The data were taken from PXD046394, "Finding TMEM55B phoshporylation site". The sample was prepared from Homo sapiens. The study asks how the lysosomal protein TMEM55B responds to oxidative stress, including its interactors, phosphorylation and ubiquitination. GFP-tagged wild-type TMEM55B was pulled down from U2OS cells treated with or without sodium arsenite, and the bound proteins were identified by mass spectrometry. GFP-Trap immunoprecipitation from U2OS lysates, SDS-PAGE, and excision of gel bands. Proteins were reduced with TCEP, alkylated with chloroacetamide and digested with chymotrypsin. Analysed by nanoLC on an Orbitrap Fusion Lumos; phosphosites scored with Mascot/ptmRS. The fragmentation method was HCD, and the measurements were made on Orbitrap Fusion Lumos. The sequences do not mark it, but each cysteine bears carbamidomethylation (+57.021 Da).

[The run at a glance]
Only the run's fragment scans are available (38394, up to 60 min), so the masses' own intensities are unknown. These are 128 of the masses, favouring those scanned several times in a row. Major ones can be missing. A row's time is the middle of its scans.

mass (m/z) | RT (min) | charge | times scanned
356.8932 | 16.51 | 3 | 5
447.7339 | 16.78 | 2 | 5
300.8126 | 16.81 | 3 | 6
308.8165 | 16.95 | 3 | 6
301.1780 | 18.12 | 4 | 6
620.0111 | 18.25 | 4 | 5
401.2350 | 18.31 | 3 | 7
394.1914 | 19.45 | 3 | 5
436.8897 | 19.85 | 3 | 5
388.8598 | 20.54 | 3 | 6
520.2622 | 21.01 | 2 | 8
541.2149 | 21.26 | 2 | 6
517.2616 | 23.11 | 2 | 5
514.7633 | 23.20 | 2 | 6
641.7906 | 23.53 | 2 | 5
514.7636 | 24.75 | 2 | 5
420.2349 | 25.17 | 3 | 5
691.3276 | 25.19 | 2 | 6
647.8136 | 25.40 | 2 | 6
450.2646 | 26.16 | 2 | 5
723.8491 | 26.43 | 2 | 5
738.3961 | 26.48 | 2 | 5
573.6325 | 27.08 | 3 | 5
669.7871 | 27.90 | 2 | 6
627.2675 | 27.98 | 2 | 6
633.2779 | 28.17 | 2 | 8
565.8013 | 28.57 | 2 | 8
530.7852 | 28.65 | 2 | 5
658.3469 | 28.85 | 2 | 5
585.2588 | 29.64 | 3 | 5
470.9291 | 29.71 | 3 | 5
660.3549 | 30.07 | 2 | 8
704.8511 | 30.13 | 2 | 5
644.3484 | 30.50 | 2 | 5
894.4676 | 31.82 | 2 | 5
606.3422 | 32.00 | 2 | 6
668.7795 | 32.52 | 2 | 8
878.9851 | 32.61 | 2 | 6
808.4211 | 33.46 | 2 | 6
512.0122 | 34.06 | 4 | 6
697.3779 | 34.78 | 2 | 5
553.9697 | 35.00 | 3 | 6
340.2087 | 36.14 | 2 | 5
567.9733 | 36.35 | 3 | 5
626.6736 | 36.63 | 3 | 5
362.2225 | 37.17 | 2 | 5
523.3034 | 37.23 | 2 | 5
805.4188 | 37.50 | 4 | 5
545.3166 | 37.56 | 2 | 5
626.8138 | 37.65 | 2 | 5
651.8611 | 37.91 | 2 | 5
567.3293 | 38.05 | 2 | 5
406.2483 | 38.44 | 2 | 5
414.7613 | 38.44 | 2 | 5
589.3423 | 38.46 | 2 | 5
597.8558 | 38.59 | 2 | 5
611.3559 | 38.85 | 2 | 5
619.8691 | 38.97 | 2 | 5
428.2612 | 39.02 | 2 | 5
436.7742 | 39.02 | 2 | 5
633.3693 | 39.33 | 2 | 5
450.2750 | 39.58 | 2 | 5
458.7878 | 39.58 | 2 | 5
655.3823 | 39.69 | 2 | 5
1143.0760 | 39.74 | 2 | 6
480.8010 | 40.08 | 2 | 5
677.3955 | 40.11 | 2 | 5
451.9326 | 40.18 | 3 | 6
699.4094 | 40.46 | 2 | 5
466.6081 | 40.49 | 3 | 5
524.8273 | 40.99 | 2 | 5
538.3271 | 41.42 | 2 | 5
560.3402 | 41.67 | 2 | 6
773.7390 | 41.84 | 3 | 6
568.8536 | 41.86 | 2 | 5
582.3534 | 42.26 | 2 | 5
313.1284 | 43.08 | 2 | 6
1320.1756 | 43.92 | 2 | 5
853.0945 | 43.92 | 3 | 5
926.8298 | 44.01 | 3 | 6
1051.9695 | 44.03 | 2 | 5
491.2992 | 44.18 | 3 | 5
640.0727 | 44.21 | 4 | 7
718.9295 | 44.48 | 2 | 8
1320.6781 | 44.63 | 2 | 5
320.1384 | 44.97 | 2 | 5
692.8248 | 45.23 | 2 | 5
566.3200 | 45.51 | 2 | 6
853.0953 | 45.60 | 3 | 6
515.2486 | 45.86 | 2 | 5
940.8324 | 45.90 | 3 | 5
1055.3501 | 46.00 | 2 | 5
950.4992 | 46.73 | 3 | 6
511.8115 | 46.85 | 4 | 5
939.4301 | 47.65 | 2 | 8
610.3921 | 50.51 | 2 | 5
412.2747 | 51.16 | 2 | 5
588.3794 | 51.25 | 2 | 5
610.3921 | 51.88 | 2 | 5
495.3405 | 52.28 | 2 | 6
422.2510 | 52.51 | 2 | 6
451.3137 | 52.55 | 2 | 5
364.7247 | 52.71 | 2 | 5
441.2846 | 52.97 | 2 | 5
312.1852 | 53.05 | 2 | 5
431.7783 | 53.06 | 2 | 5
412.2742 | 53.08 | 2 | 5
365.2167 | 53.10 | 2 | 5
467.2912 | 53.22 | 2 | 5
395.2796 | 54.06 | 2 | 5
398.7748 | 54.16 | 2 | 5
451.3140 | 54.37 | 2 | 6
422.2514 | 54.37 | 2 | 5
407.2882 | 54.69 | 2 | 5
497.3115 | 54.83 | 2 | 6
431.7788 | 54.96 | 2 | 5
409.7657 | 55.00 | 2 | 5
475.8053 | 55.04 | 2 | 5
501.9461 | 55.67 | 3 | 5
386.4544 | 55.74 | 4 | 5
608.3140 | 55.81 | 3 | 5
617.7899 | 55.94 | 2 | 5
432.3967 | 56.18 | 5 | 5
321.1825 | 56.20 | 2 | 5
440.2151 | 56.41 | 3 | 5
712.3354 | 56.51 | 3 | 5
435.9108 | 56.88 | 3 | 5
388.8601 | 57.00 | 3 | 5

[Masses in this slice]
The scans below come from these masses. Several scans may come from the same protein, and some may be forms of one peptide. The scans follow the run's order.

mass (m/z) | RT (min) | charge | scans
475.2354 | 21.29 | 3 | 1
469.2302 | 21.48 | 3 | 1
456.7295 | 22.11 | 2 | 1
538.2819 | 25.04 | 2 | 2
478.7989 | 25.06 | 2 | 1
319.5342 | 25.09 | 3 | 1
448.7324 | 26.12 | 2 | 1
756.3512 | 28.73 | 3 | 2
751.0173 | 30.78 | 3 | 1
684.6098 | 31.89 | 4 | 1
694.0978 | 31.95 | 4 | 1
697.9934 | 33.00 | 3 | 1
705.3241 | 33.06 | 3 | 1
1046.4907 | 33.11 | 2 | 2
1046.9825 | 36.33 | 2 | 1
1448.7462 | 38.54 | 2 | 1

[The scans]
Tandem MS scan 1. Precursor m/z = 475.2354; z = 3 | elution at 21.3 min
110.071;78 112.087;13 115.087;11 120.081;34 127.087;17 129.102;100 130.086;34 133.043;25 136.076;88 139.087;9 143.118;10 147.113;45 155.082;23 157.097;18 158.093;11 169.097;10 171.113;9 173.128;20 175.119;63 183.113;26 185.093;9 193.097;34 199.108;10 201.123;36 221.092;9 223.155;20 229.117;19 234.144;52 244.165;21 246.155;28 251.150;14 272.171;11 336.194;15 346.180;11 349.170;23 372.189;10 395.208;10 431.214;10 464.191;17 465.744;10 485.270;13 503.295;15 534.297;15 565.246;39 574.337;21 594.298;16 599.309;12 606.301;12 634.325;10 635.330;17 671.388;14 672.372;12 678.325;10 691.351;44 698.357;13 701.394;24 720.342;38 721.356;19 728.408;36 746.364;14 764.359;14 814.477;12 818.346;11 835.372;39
Peak annotations:
147.113 y1 +K
234.144 y2 +S
349.170 y3 +D
464.191 y4 +D
565.246 y5 +T
678.325 y6 +L
372.189 b3 +KQD
485.270 b4 +L
746.364 b7 +SSS
129.102 y1-H2O
130.086 y1-NH3
835.372 y8-NH3
120.081 b2-H2O 2+
Proposed sequence: KQDLSSSLTDDSK
Estimated probability: 0.99
Other candidates: none
Source protein: Dual E2 ubiquitin-conjugating enzyme/E3 ubiquitin-protein ligase BIRC6 (BIRC6, Q9NR09)

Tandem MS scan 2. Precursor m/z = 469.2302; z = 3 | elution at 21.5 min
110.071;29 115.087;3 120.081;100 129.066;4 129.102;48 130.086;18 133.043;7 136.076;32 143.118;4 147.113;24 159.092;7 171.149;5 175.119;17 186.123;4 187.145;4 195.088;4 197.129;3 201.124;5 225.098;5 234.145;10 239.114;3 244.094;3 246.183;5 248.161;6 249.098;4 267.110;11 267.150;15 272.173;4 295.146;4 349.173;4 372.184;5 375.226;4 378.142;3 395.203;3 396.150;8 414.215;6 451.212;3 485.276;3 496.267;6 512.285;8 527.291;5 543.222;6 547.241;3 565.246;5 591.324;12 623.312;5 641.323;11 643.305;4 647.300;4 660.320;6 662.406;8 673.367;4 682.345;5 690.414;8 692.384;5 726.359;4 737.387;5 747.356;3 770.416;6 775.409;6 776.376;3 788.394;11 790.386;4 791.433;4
Peak annotations:
147.113 y1 +K
234.145 y2 +S
349.173 y3 +D
565.246 y5 +TD
372.184 b3 +KQD
485.276 b4 +L
641.323 b6 +S(-h2o)S
129.102 y1-H2O
130.086 y1-NH3
547.241 y5-H2O
660.320 y6-H2O
747.356 y7-H2O
120.081 b2-H2O 2+
623.312 b6-H2O
244.094 internal-S(-h2o)SS
Proposed sequence: KQDLS(-h2o)SSLTDDSK
Estimated probability: 0.25
Other candidates: KQDLSS(-h2o)SLTDDSK (prob. 0.25); KQDLSSS(-h2o)LTDDSK (prob. 0.15); KQDLSSSLTD(-h2o)DSK (prob. 0.10)
The site of the modification is ambiguous.
Source protein: Dual E2 ubiquitin-conjugating enzyme/E3 ubiquitin-protein ligase BIRC6 (BIRC6, Q9NR09), if the peptide is right

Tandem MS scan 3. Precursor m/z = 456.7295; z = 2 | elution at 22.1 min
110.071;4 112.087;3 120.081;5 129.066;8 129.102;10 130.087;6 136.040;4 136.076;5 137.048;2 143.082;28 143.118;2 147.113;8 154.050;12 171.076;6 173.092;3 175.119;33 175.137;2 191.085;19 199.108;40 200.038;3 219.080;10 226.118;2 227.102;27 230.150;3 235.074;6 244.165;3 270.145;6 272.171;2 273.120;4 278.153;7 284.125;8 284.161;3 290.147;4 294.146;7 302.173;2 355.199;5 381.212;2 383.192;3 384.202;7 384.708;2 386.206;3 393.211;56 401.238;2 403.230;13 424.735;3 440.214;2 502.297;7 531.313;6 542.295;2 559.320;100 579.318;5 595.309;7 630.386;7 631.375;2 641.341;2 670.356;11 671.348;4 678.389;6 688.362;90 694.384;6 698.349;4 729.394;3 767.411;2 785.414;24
Peak annotations:
147.113 y1 +K
294.146 y2 +M(ox)
595.309 y5 +STI
694.384 y6 +V
219.080 b2 +SM
129.102 y1-H2O
130.087 y1-NH3
230.150 y2-CH4SO
531.313 y5-CH4SO
191.085 a2
Proposed sequence: SMVSTIM(ox)K
Estimated probability: 0.80
Other candidates: SM(ox)VSTIMK (prob. 0.10)
The site of the modification is ambiguous.
Source protein: Dual E2 ubiquitin-conjugating enzyme/E3 ubiquitin-protein ligase BIRC6 (BIRC6, Q9NR09)
Further peaks fit a co-eluting peptide: GAPEGVIDR [z=2] - b2 129.066, y1 175.119, b3 226.118, y2 290.147, y3 403.230, y4 502.297, y5 559.320, y6 688.362, y7 785.414

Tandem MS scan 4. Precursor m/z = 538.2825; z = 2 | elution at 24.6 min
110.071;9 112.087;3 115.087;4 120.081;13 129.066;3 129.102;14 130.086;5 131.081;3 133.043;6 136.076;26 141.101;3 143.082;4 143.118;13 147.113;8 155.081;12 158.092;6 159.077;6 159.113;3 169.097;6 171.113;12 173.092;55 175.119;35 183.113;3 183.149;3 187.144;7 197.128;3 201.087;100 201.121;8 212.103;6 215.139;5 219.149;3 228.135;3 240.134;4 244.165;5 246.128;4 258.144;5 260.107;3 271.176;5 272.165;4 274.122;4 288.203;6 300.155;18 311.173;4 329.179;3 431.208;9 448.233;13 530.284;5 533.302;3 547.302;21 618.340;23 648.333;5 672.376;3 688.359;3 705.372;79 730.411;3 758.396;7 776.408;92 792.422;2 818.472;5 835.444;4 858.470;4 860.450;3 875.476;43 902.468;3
Peak annotations:
175.119 y1 +R
288.203 y2 +L
448.233 y3 +C
547.302 y4 +V
618.340 y5 +A
705.372 y6 +S
776.408 y7 +A
875.476 y8 +V
201.087 b2 +AE
300.155 b3 +V
158.092 y1-NH3
271.176 y2-NH3
431.208 y3-NH3
758.396 y7-H2O
173.092 a2
131.081 internal-AS-CO
143.118 internal-VA-CO
159.077 internal-AS
171.113 internal-VA
240.134 internal-VAS-H2O
246.128 internal-CL-CO
258.144 internal-VAS
260.107 internal-VC
274.122 internal-CL
329.179 internal-VASA
112.087 imm. R-NH3
133.043 imm. C(cam)
Proposed sequence: AEVASAVCLR
Estimated probability: 0.99
Other candidates: none
Source protein: Dual E2 ubiquitin-conjugating enzyme/E3 ubiquitin-protein ligase BIRC6 (BIRC6, Q9NR09)

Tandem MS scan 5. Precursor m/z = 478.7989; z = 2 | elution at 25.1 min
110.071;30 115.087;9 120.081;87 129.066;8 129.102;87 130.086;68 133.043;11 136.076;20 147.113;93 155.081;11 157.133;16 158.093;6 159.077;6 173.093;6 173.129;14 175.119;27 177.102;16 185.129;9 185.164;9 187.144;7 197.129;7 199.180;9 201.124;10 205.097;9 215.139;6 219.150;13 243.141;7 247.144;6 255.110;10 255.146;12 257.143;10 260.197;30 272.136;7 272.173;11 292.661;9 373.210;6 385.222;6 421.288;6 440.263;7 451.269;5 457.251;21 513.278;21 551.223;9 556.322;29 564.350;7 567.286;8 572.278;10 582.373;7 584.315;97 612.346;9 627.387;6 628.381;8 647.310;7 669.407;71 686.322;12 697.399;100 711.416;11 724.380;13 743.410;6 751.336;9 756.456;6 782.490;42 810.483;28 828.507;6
Peak annotations:
147.113 y1 +K
260.197 y2 +L
421.288 y7 2+
272.136 b2 +DR
385.222 b3 +I
513.278 b4 +Q
257.143 b4 2+
584.315 b5 +A
292.661 b5 2+
697.399 b6 +L
810.483 b7 +L
129.102 y1-H2O
130.086 y1-NH3
255.110 b2-NH3
567.286 b5-NH3
556.322 a5
669.407 a6
782.490 a7
Proposed sequence: DRIQALLK
Estimated probability: 0.99
Other candidates: none
Source protein: Dual E2 ubiquitin-conjugating enzyme/E3 ubiquitin-protein ligase BIRC6 (BIRC6, Q9NR09)

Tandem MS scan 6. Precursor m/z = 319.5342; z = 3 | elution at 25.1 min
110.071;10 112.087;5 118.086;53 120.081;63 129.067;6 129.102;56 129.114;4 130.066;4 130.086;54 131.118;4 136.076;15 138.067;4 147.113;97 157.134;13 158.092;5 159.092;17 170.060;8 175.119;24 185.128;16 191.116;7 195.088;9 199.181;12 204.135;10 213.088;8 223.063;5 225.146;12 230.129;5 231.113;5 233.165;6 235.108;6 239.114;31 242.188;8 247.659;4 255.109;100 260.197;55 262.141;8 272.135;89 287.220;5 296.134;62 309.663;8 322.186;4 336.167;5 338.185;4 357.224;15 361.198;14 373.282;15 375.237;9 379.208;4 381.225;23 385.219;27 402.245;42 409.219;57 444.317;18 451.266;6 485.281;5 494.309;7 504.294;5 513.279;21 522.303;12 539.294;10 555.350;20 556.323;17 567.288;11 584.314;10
Same neutral mass as scan 5, in a different charge state and at about the same time. Shared peaks include that scan's b2, b3, b4, b5, y1 and y2.
Peak annotations:
147.113 y1 +K
260.197 y2 +L
373.282 y3 +L
444.317 y4 +A
272.135 b2 +DR
385.219 b3 +I
513.279 b4 +Q
584.314 b5 +A
129.102 y1-H2O
130.086 y1-NH3
242.188 y2-H2O
555.350 y5-NH3
255.109 b2-NH3
567.288 b5-NH3
357.224 a3
485.281 a4
556.323 a5
157.134 internal-AL-CO
185.128 internal-AL
112.087 imm. R-NH3
129.114 imm. R
Proposed sequence: DRIQALLK
Estimated probability: 0.99
Other candidates: none
Source protein: Dual E2 ubiquitin-conjugating enzyme/E3 ubiquitin-protein ligase BIRC6 (BIRC6, Q9NR09)

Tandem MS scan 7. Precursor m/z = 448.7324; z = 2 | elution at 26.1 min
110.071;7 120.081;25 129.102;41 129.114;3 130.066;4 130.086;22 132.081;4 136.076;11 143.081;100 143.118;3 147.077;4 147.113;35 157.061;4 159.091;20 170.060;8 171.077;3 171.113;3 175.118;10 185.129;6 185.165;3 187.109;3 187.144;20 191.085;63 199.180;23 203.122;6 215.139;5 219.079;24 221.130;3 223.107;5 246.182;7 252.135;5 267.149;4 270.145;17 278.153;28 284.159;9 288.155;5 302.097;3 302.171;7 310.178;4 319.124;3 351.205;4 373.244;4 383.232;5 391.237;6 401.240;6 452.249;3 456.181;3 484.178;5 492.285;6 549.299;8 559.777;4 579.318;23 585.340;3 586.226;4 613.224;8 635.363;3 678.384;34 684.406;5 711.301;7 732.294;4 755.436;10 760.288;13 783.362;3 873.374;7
Peak annotations:
147.113 y1 +K
278.153 y2 +M
391.237 y3 +I
492.285 y4 +T
579.318 y5 +S
678.384 y6 +V
219.079 b2 +SM
129.102 y1-H2O
130.086 y1-NH3
191.085 a2
270.145 internal-VST-H2O
284.159 internal-STI-H2O
288.155 internal-VST
302.171 internal-STI
401.240 internal-VSTI
Proposed sequence: SMVSTIMK
Estimated probability: 0.99
Other candidates: none
Source protein: Dual E2 ubiquitin-conjugating enzyme/E3 ubiquitin-protein ligase BIRC6 (BIRC6, Q9NR09)

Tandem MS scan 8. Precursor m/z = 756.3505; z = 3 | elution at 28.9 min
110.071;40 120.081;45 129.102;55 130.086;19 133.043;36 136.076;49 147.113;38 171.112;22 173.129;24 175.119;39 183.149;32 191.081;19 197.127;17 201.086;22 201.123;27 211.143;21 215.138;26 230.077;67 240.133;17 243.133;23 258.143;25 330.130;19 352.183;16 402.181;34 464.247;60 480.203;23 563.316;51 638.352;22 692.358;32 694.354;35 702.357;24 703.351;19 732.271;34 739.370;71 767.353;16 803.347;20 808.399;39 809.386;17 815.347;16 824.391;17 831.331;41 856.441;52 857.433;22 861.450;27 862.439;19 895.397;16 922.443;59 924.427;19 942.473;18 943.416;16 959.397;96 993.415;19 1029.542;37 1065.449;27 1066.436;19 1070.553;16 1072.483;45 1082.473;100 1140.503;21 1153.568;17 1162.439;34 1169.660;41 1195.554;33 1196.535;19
Peak annotations:
175.119 y1 +R
464.247 y4 +TST
563.316 y5 +V
694.354 y6 +M
808.399 y7 +N
922.443 y8 +N
1082.473 y9 +C
1195.554 y10 +I
732.271 b7
831.331 b8 +V
959.397 b9 +Q
480.203 b9 2+
1072.483 b10 +L
1065.449 y9-NH3
803.347 a8
110.071 imm. H
120.081 imm. F
133.043 imm. C(cam)
Proposed sequence: AFHDM(ox)GGVQLICNNMVTSTR
Estimated probability: 0.99
Other candidates: none
Source protein: Dual E2 ubiquitin-conjugating enzyme/E3 ubiquitin-protein ligase BIRC6 (BIRC6, Q9NR09)

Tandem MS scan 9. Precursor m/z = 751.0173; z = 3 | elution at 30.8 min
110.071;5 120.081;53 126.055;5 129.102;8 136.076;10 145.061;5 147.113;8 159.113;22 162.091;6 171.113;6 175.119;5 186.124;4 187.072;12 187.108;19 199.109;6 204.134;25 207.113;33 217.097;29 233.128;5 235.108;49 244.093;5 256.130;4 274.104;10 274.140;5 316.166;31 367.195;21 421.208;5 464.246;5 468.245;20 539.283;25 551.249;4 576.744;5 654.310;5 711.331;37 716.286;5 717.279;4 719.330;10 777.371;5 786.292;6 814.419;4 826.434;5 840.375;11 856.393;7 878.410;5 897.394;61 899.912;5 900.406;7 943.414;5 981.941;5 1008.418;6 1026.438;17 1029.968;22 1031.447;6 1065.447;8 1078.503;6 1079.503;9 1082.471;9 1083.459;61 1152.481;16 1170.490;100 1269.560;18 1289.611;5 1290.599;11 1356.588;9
Against scan 8, the neutral mass is about 16.00 Da lighter. Shared peaks include scan 8's y1, y4 and y9. Shifted by that mass: that scan's b7 to 716.286, b9 to 943.414.
Peak annotations:
175.119 y1 +R
464.246 y4 +TST
1082.471 y9
716.286 b7
943.414 b9 +VQ
1065.447 y9-NH3
1029.968 b19-H2O 2+
110.071 imm. H
120.081 imm. F
Proposed sequence: AFHDMGGVQLICNNMVTSTR
Estimated probability: 0.90
Other candidates: none
Source protein: Dual E2 ubiquitin-conjugating enzyme/E3 ubiquitin-protein ligase BIRC6 (BIRC6, Q9NR09)

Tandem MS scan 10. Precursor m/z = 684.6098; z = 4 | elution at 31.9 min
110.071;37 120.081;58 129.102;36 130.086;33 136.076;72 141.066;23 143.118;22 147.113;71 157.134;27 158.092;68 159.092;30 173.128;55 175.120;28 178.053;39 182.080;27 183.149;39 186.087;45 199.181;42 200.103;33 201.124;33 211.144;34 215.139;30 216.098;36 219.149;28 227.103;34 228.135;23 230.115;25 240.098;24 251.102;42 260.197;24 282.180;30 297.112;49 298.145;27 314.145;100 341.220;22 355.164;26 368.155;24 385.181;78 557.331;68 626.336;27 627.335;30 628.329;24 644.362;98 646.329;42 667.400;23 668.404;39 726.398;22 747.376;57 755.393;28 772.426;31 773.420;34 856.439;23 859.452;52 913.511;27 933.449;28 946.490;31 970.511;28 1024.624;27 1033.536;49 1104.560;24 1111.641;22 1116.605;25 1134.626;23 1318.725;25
Peak annotations:
147.113 y1 +K
260.197 y2 +I
557.331 y5 +PEA
644.362 y6 +S
772.426 y7 +Q
859.452 y8 +S
946.490 y9 +S
1033.536 y10 +S
1104.560 y11 +A
186.087 b2 +NA
314.145 b3 +Q
385.181 b4 +A
129.102 y1-H2O
130.086 y1-NH3
627.335 y6-NH3
755.393 y7-NH3
368.155 b4-NH3
158.092 a2
282.180 internal-APL
110.071 imm. H
Proposed sequence: NAQAPLALTESHLATLASSSQSPEAIK
Estimated probability: 0.90
Other candidates: none
Source protein: Dual E2 ubiquitin-conjugating enzyme/E3 ubiquitin-protein ligase BIRC6 (BIRC6, Q9NR09)

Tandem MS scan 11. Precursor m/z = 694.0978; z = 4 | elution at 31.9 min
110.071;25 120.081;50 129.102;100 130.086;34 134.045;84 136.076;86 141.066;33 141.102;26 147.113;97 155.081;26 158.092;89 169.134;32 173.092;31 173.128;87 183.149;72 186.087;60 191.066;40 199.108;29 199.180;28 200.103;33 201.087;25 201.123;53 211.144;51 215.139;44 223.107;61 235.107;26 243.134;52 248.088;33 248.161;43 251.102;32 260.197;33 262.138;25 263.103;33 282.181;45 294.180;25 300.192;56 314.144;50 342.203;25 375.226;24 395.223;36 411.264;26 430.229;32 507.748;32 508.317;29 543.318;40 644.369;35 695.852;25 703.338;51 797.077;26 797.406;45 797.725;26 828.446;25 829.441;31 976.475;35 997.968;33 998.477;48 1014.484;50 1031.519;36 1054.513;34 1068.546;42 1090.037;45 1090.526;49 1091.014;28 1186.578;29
Peak annotations:
147.113 y1 +K
260.197 y2 +I
644.369 y6
430.229 y8 2+ +SQ
997.968 y19 2+
1054.513 y20 2+ +L
703.338 y20 3+
1090.037 y21 2+ +A
797.077 y23 3+ +PL
186.087 b2 +NA
314.144 b3 +Q
129.102 y1-H2O
130.086 y1-NH3
1186.578 y23-NH3 2+
158.092 a2
282.181 internal-APL
110.071 imm. H
797.406 y23 3+ 13C
998.477 y19 2+ 13C
Proposed sequence: NAQAPLALTESHLATLASSSQSPEAIK with a calcium ion in place of two protons (+37.947 Da) (unlocalised)
Estimated probability: 0.40
Other candidates: none
Source protein: Dual E2 ubiquitin-conjugating enzyme/E3 ubiquitin-protein ligase BIRC6 (BIRC6, Q9NR09), if the peptide is right

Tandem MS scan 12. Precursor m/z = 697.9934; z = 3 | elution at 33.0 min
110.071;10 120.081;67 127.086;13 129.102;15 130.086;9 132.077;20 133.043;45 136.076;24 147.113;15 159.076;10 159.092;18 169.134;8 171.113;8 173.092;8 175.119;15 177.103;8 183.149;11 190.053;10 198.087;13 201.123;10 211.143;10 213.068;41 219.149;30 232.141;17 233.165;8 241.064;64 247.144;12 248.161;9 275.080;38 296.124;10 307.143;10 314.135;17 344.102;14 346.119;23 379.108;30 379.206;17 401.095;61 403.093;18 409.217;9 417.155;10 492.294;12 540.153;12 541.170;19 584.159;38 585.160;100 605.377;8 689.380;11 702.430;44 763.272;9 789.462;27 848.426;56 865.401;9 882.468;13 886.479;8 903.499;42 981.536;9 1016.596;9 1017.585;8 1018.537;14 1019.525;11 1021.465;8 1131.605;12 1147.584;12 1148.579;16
Peak annotations:
175.119 y1 +R
232.141 y2 +G
379.206 y3 +F
492.294 y4 +L
605.377 y5 +L
702.430 y6 +P
789.462 y7 +S
903.499 y8 +N
1016.596 y9 +L
1131.605 y10 +D
275.080 b2 +NC
346.119 b3 +A
417.155 b4 +A
763.272 b8
886.479 y8-NH3
296.124 internal-DPT-H2O
314.135 internal-DPT
120.081 imm. F
133.043 imm. C(cam)
Proposed sequence: NCAASGSDPTDLNSPLLFGR
Estimated probability: 0.90
Other candidates: none
Source protein: Dual E2 ubiquitin-conjugating enzyme/E3 ubiquitin-protein ligase BIRC6 (BIRC6, Q9NR09)

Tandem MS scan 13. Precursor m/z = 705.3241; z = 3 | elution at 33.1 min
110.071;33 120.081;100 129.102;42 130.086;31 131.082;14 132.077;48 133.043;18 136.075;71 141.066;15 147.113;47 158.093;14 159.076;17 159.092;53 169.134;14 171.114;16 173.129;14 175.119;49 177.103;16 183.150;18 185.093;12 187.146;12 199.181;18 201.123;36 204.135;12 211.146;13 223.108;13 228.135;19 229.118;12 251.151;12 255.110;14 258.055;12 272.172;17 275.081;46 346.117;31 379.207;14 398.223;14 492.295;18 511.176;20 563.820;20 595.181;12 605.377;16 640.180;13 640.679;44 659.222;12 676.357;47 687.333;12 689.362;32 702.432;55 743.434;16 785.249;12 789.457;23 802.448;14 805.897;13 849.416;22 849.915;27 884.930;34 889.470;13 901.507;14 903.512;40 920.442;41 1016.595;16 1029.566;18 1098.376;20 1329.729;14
Against scan 12, the neutral mass is about 21.99 Da heavier. Shared peaks include scan 12's y1, y3, y4, y5, y6, y7, y8 and y9. Moved by the same mass: that scan's b8 to 785.249.
Peak annotations:
175.119 y1 +R
379.207 y3 +FG
492.295 y4 +L
605.377 y5 +L
702.432 y6 +P
789.457 y7 +S
903.512 y8 +N
1016.595 y9 +L
1329.729 y12 +PTD
805.897 y15 2+ +GSD(na)
849.416 y16 2+ +S
884.930 y17 2+ +A
920.442 y18 2+ +A
275.081 b2 +NC
346.117 b3 +A
785.249 b8
1098.376 b11 +PTD
158.093 y1-NH3
258.055 b2-NH3
120.081 imm. F
133.043 imm. C(cam)
849.915 y16 2+ 13C
Proposed sequence: NCAASGSDPTDLNSPLLFGR plus a sodium ion in place of a proton (+21.982 Da), site not determined
Estimated probability: 0.90
Other candidates: none
Source protein: Dual E2 ubiquitin-conjugating enzyme/E3 ubiquitin-protein ligase BIRC6 (BIRC6, Q9NR09)

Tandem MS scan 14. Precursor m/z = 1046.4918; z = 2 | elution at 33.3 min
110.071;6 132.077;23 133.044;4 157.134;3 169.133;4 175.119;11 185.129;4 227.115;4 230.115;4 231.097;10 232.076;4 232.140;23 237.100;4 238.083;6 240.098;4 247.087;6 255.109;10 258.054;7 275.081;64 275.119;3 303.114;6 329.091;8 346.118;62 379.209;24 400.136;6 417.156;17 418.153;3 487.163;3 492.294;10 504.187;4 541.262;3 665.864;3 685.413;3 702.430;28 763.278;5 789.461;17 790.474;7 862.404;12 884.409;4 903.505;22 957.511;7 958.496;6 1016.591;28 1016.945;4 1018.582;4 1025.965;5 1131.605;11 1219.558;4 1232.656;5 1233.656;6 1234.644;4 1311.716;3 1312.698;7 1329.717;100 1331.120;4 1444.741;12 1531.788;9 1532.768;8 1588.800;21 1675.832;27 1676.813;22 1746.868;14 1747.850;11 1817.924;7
The same neutral mass as scan 12, in a different charge state and at about the same time. Shared peaks include that scan's y2, y3, y4, y6, y7, y8, y9 and y10.
Peak annotations:
175.119 y1 +R
232.140 y2 +G
379.209 y3 +F
492.294 y4 +L
702.430 y6 +PL
789.461 y7 +S
903.505 y8 +N
1016.591 y9 +L
1131.605 y10 +D
1232.656 y11 +T
1329.717 y12 +P
1444.741 y13 +D
1531.788 y14 +S
1588.800 y15 +G
1675.832 y16 +S
1746.868 y17 +A
275.081 b2 +NC
346.118 b3 +A
417.156 b4 +A
504.187 b5 +S
1311.716 y12-H2O
1312.698 y12-NH3
258.054 b2-NH3
329.091 b3-NH3
487.163 b5-NH3
247.087 a2
230.115 internal-AAS
232.076 internal-CA
303.114 internal-CAA
541.262 internal-PTDLN
133.044 imm. C(cam)
1233.656 y11 13C
Proposed sequence: NCAASGSDPTDLNSPLLFGR
Estimated probability: 0.99
Other candidates: none
Source protein: Dual E2 ubiquitin-conjugating enzyme/E3 ubiquitin-protein ligase BIRC6 (BIRC6, Q9NR09)

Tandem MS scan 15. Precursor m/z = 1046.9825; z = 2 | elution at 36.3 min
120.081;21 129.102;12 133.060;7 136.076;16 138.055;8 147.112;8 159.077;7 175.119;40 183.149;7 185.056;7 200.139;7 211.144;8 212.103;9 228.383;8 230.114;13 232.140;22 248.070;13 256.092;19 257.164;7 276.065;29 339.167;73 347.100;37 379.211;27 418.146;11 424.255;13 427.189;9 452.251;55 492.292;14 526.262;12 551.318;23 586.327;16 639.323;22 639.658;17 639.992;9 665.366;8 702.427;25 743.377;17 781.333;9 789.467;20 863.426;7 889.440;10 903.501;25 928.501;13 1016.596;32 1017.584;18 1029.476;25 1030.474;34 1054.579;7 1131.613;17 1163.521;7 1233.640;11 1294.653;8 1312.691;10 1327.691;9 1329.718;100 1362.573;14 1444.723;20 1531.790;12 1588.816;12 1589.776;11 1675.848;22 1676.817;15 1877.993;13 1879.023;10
Relative to scan 14, the neutral mass is about 0.98 Da heavier. The peaks in common include that scan's y8, y9, y10, y12, y13, y14, y15 and y16. Moved by the same mass: scan 14's b2 to 276.065, b3 to 347.100, b4 to 418.146.
Peak annotations:
175.119 y1 +R
232.140 y2 +G
379.211 y3 +F
492.292 y4 +L
702.427 y6 +PL
789.467 y7 +S
903.501 y8 +N
1016.596 y9 +L
1131.613 y10 +D
1329.718 y12 +PT
665.366 y12 2+
1444.723 y13 +D
1531.790 y14 +S
1588.816 y15 +G
1675.848 y16 +S
276.065 b2 +N(deam)C
347.100 b3 +A
418.146 b4 +A
1312.691 y12-NH3
248.070 a2
159.077 internal-AS
183.149 internal-PL-CO
211.144 internal-PL
212.103 internal-AAS-H2O
230.114 internal-AAS
120.081 imm. F
Proposed sequence: N(deam)CAASGSDPTDLNSPLLFGR
Estimated probability: 0.99
Other candidates: none
Source protein: Dual E2 ubiquitin-conjugating enzyme/E3 ubiquitin-protein ligase BIRC6 (BIRC6, Q9NR09)

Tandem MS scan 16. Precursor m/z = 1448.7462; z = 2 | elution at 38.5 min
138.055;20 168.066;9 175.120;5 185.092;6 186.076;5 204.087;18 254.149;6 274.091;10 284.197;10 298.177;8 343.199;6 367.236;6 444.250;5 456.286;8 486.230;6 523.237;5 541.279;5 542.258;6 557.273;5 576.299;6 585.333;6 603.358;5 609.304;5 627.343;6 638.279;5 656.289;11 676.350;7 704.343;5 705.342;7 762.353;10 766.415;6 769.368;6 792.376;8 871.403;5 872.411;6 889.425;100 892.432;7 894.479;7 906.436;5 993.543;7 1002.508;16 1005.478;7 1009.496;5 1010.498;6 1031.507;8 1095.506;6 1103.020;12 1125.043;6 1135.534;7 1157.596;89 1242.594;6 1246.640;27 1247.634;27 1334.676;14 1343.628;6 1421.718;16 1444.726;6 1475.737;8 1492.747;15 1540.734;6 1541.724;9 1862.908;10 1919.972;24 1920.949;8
Peak annotations:
576.299 y5
705.342 y6 +E
792.376 y7 +S
889.425 y8 +P
1002.508 y9 +L
1246.640 y11 +PF
1334.676 y26 2+
284.197 b3 +LLG
444.250 y4-NH3
871.403 y8-H2O
872.411 y8-NH3
298.177 internal-LPS
343.199 internal-GLTA
656.289 internal-PSEDQV
1247.634 y11 13C
Proposed sequence: LLGLTAFGTTSSATVNNPFLPSEDQVSK with an M+2 precursor
Estimated probability: 0.90
Other candidates: none
Source protein: Dual E2 ubiquitin-conjugating enzyme/E3 ubiquitin-protein ligase BIRC6 (BIRC6, Q9NR09)

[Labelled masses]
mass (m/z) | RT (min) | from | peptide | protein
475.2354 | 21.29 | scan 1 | KQDLSSSLTDDSK | BIRC6
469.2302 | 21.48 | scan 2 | KQDLS(-h2o)SSLTDDSK (only a guess) | BIRC6, if the peptide is right
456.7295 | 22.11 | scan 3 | SMVSTIM(ox)K (site uncertain) | BIRC6
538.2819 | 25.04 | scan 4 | AEVASAVCLR | BIRC6
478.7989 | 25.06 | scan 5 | DRIQALLK | BIRC6
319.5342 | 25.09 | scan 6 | DRIQALLK | BIRC6
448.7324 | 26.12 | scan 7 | SMVSTIMK | BIRC6
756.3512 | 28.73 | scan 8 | AFHDM(ox)GGVQLICNNMVTSTR | BIRC6
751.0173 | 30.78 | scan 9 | AFHDMGGVQLICNNMVTSTR | BIRC6
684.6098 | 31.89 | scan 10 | NAQAPLALTESHLATLASSSQSPEAIK | BIRC6
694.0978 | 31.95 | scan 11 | NAQAPLALTESHLATLASSSQSPEAIK plus a calcium ion in place of two protons (+37.947 Da), site not determined (only a guess) | BIRC6, if the peptide is right
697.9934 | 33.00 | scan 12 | NCAASGSDPTDLNSPLLFGR | BIRC6
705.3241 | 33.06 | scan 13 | NCAASGSDPTDLNSPLLFGR, carrying a sodium ion in place of a proton (+21.982 Da) at an undetermined site | BIRC6
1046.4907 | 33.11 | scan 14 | NCAASGSDPTDLNSPLLFGR | BIRC6
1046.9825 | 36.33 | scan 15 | N(deam)CAASGSDPTDLNSPLLFGR | BIRC6
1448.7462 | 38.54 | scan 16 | LLGLTAFGTTSSATVNNPFLPSEDQVSK with an M+2 precursor | BIRC6

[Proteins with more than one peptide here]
- Scans 1, 3, 4, 5, 6, 7, 8, 9, 10, 12, 13, 14, 15 and 16: 8 peptides of Dual E2 ubiquitin-conjugating enzyme/E3 ubiquitin-protein ligase BIRC6 (BIRC6, Q9NR09). These scans cover residues 3097-3116, 3124-3131, 3272-3281, 3298-3325, 3403-3422, 3448-3455 and 3585-3624 of its 4857 residues. Scans 2 and 11 may belong here too.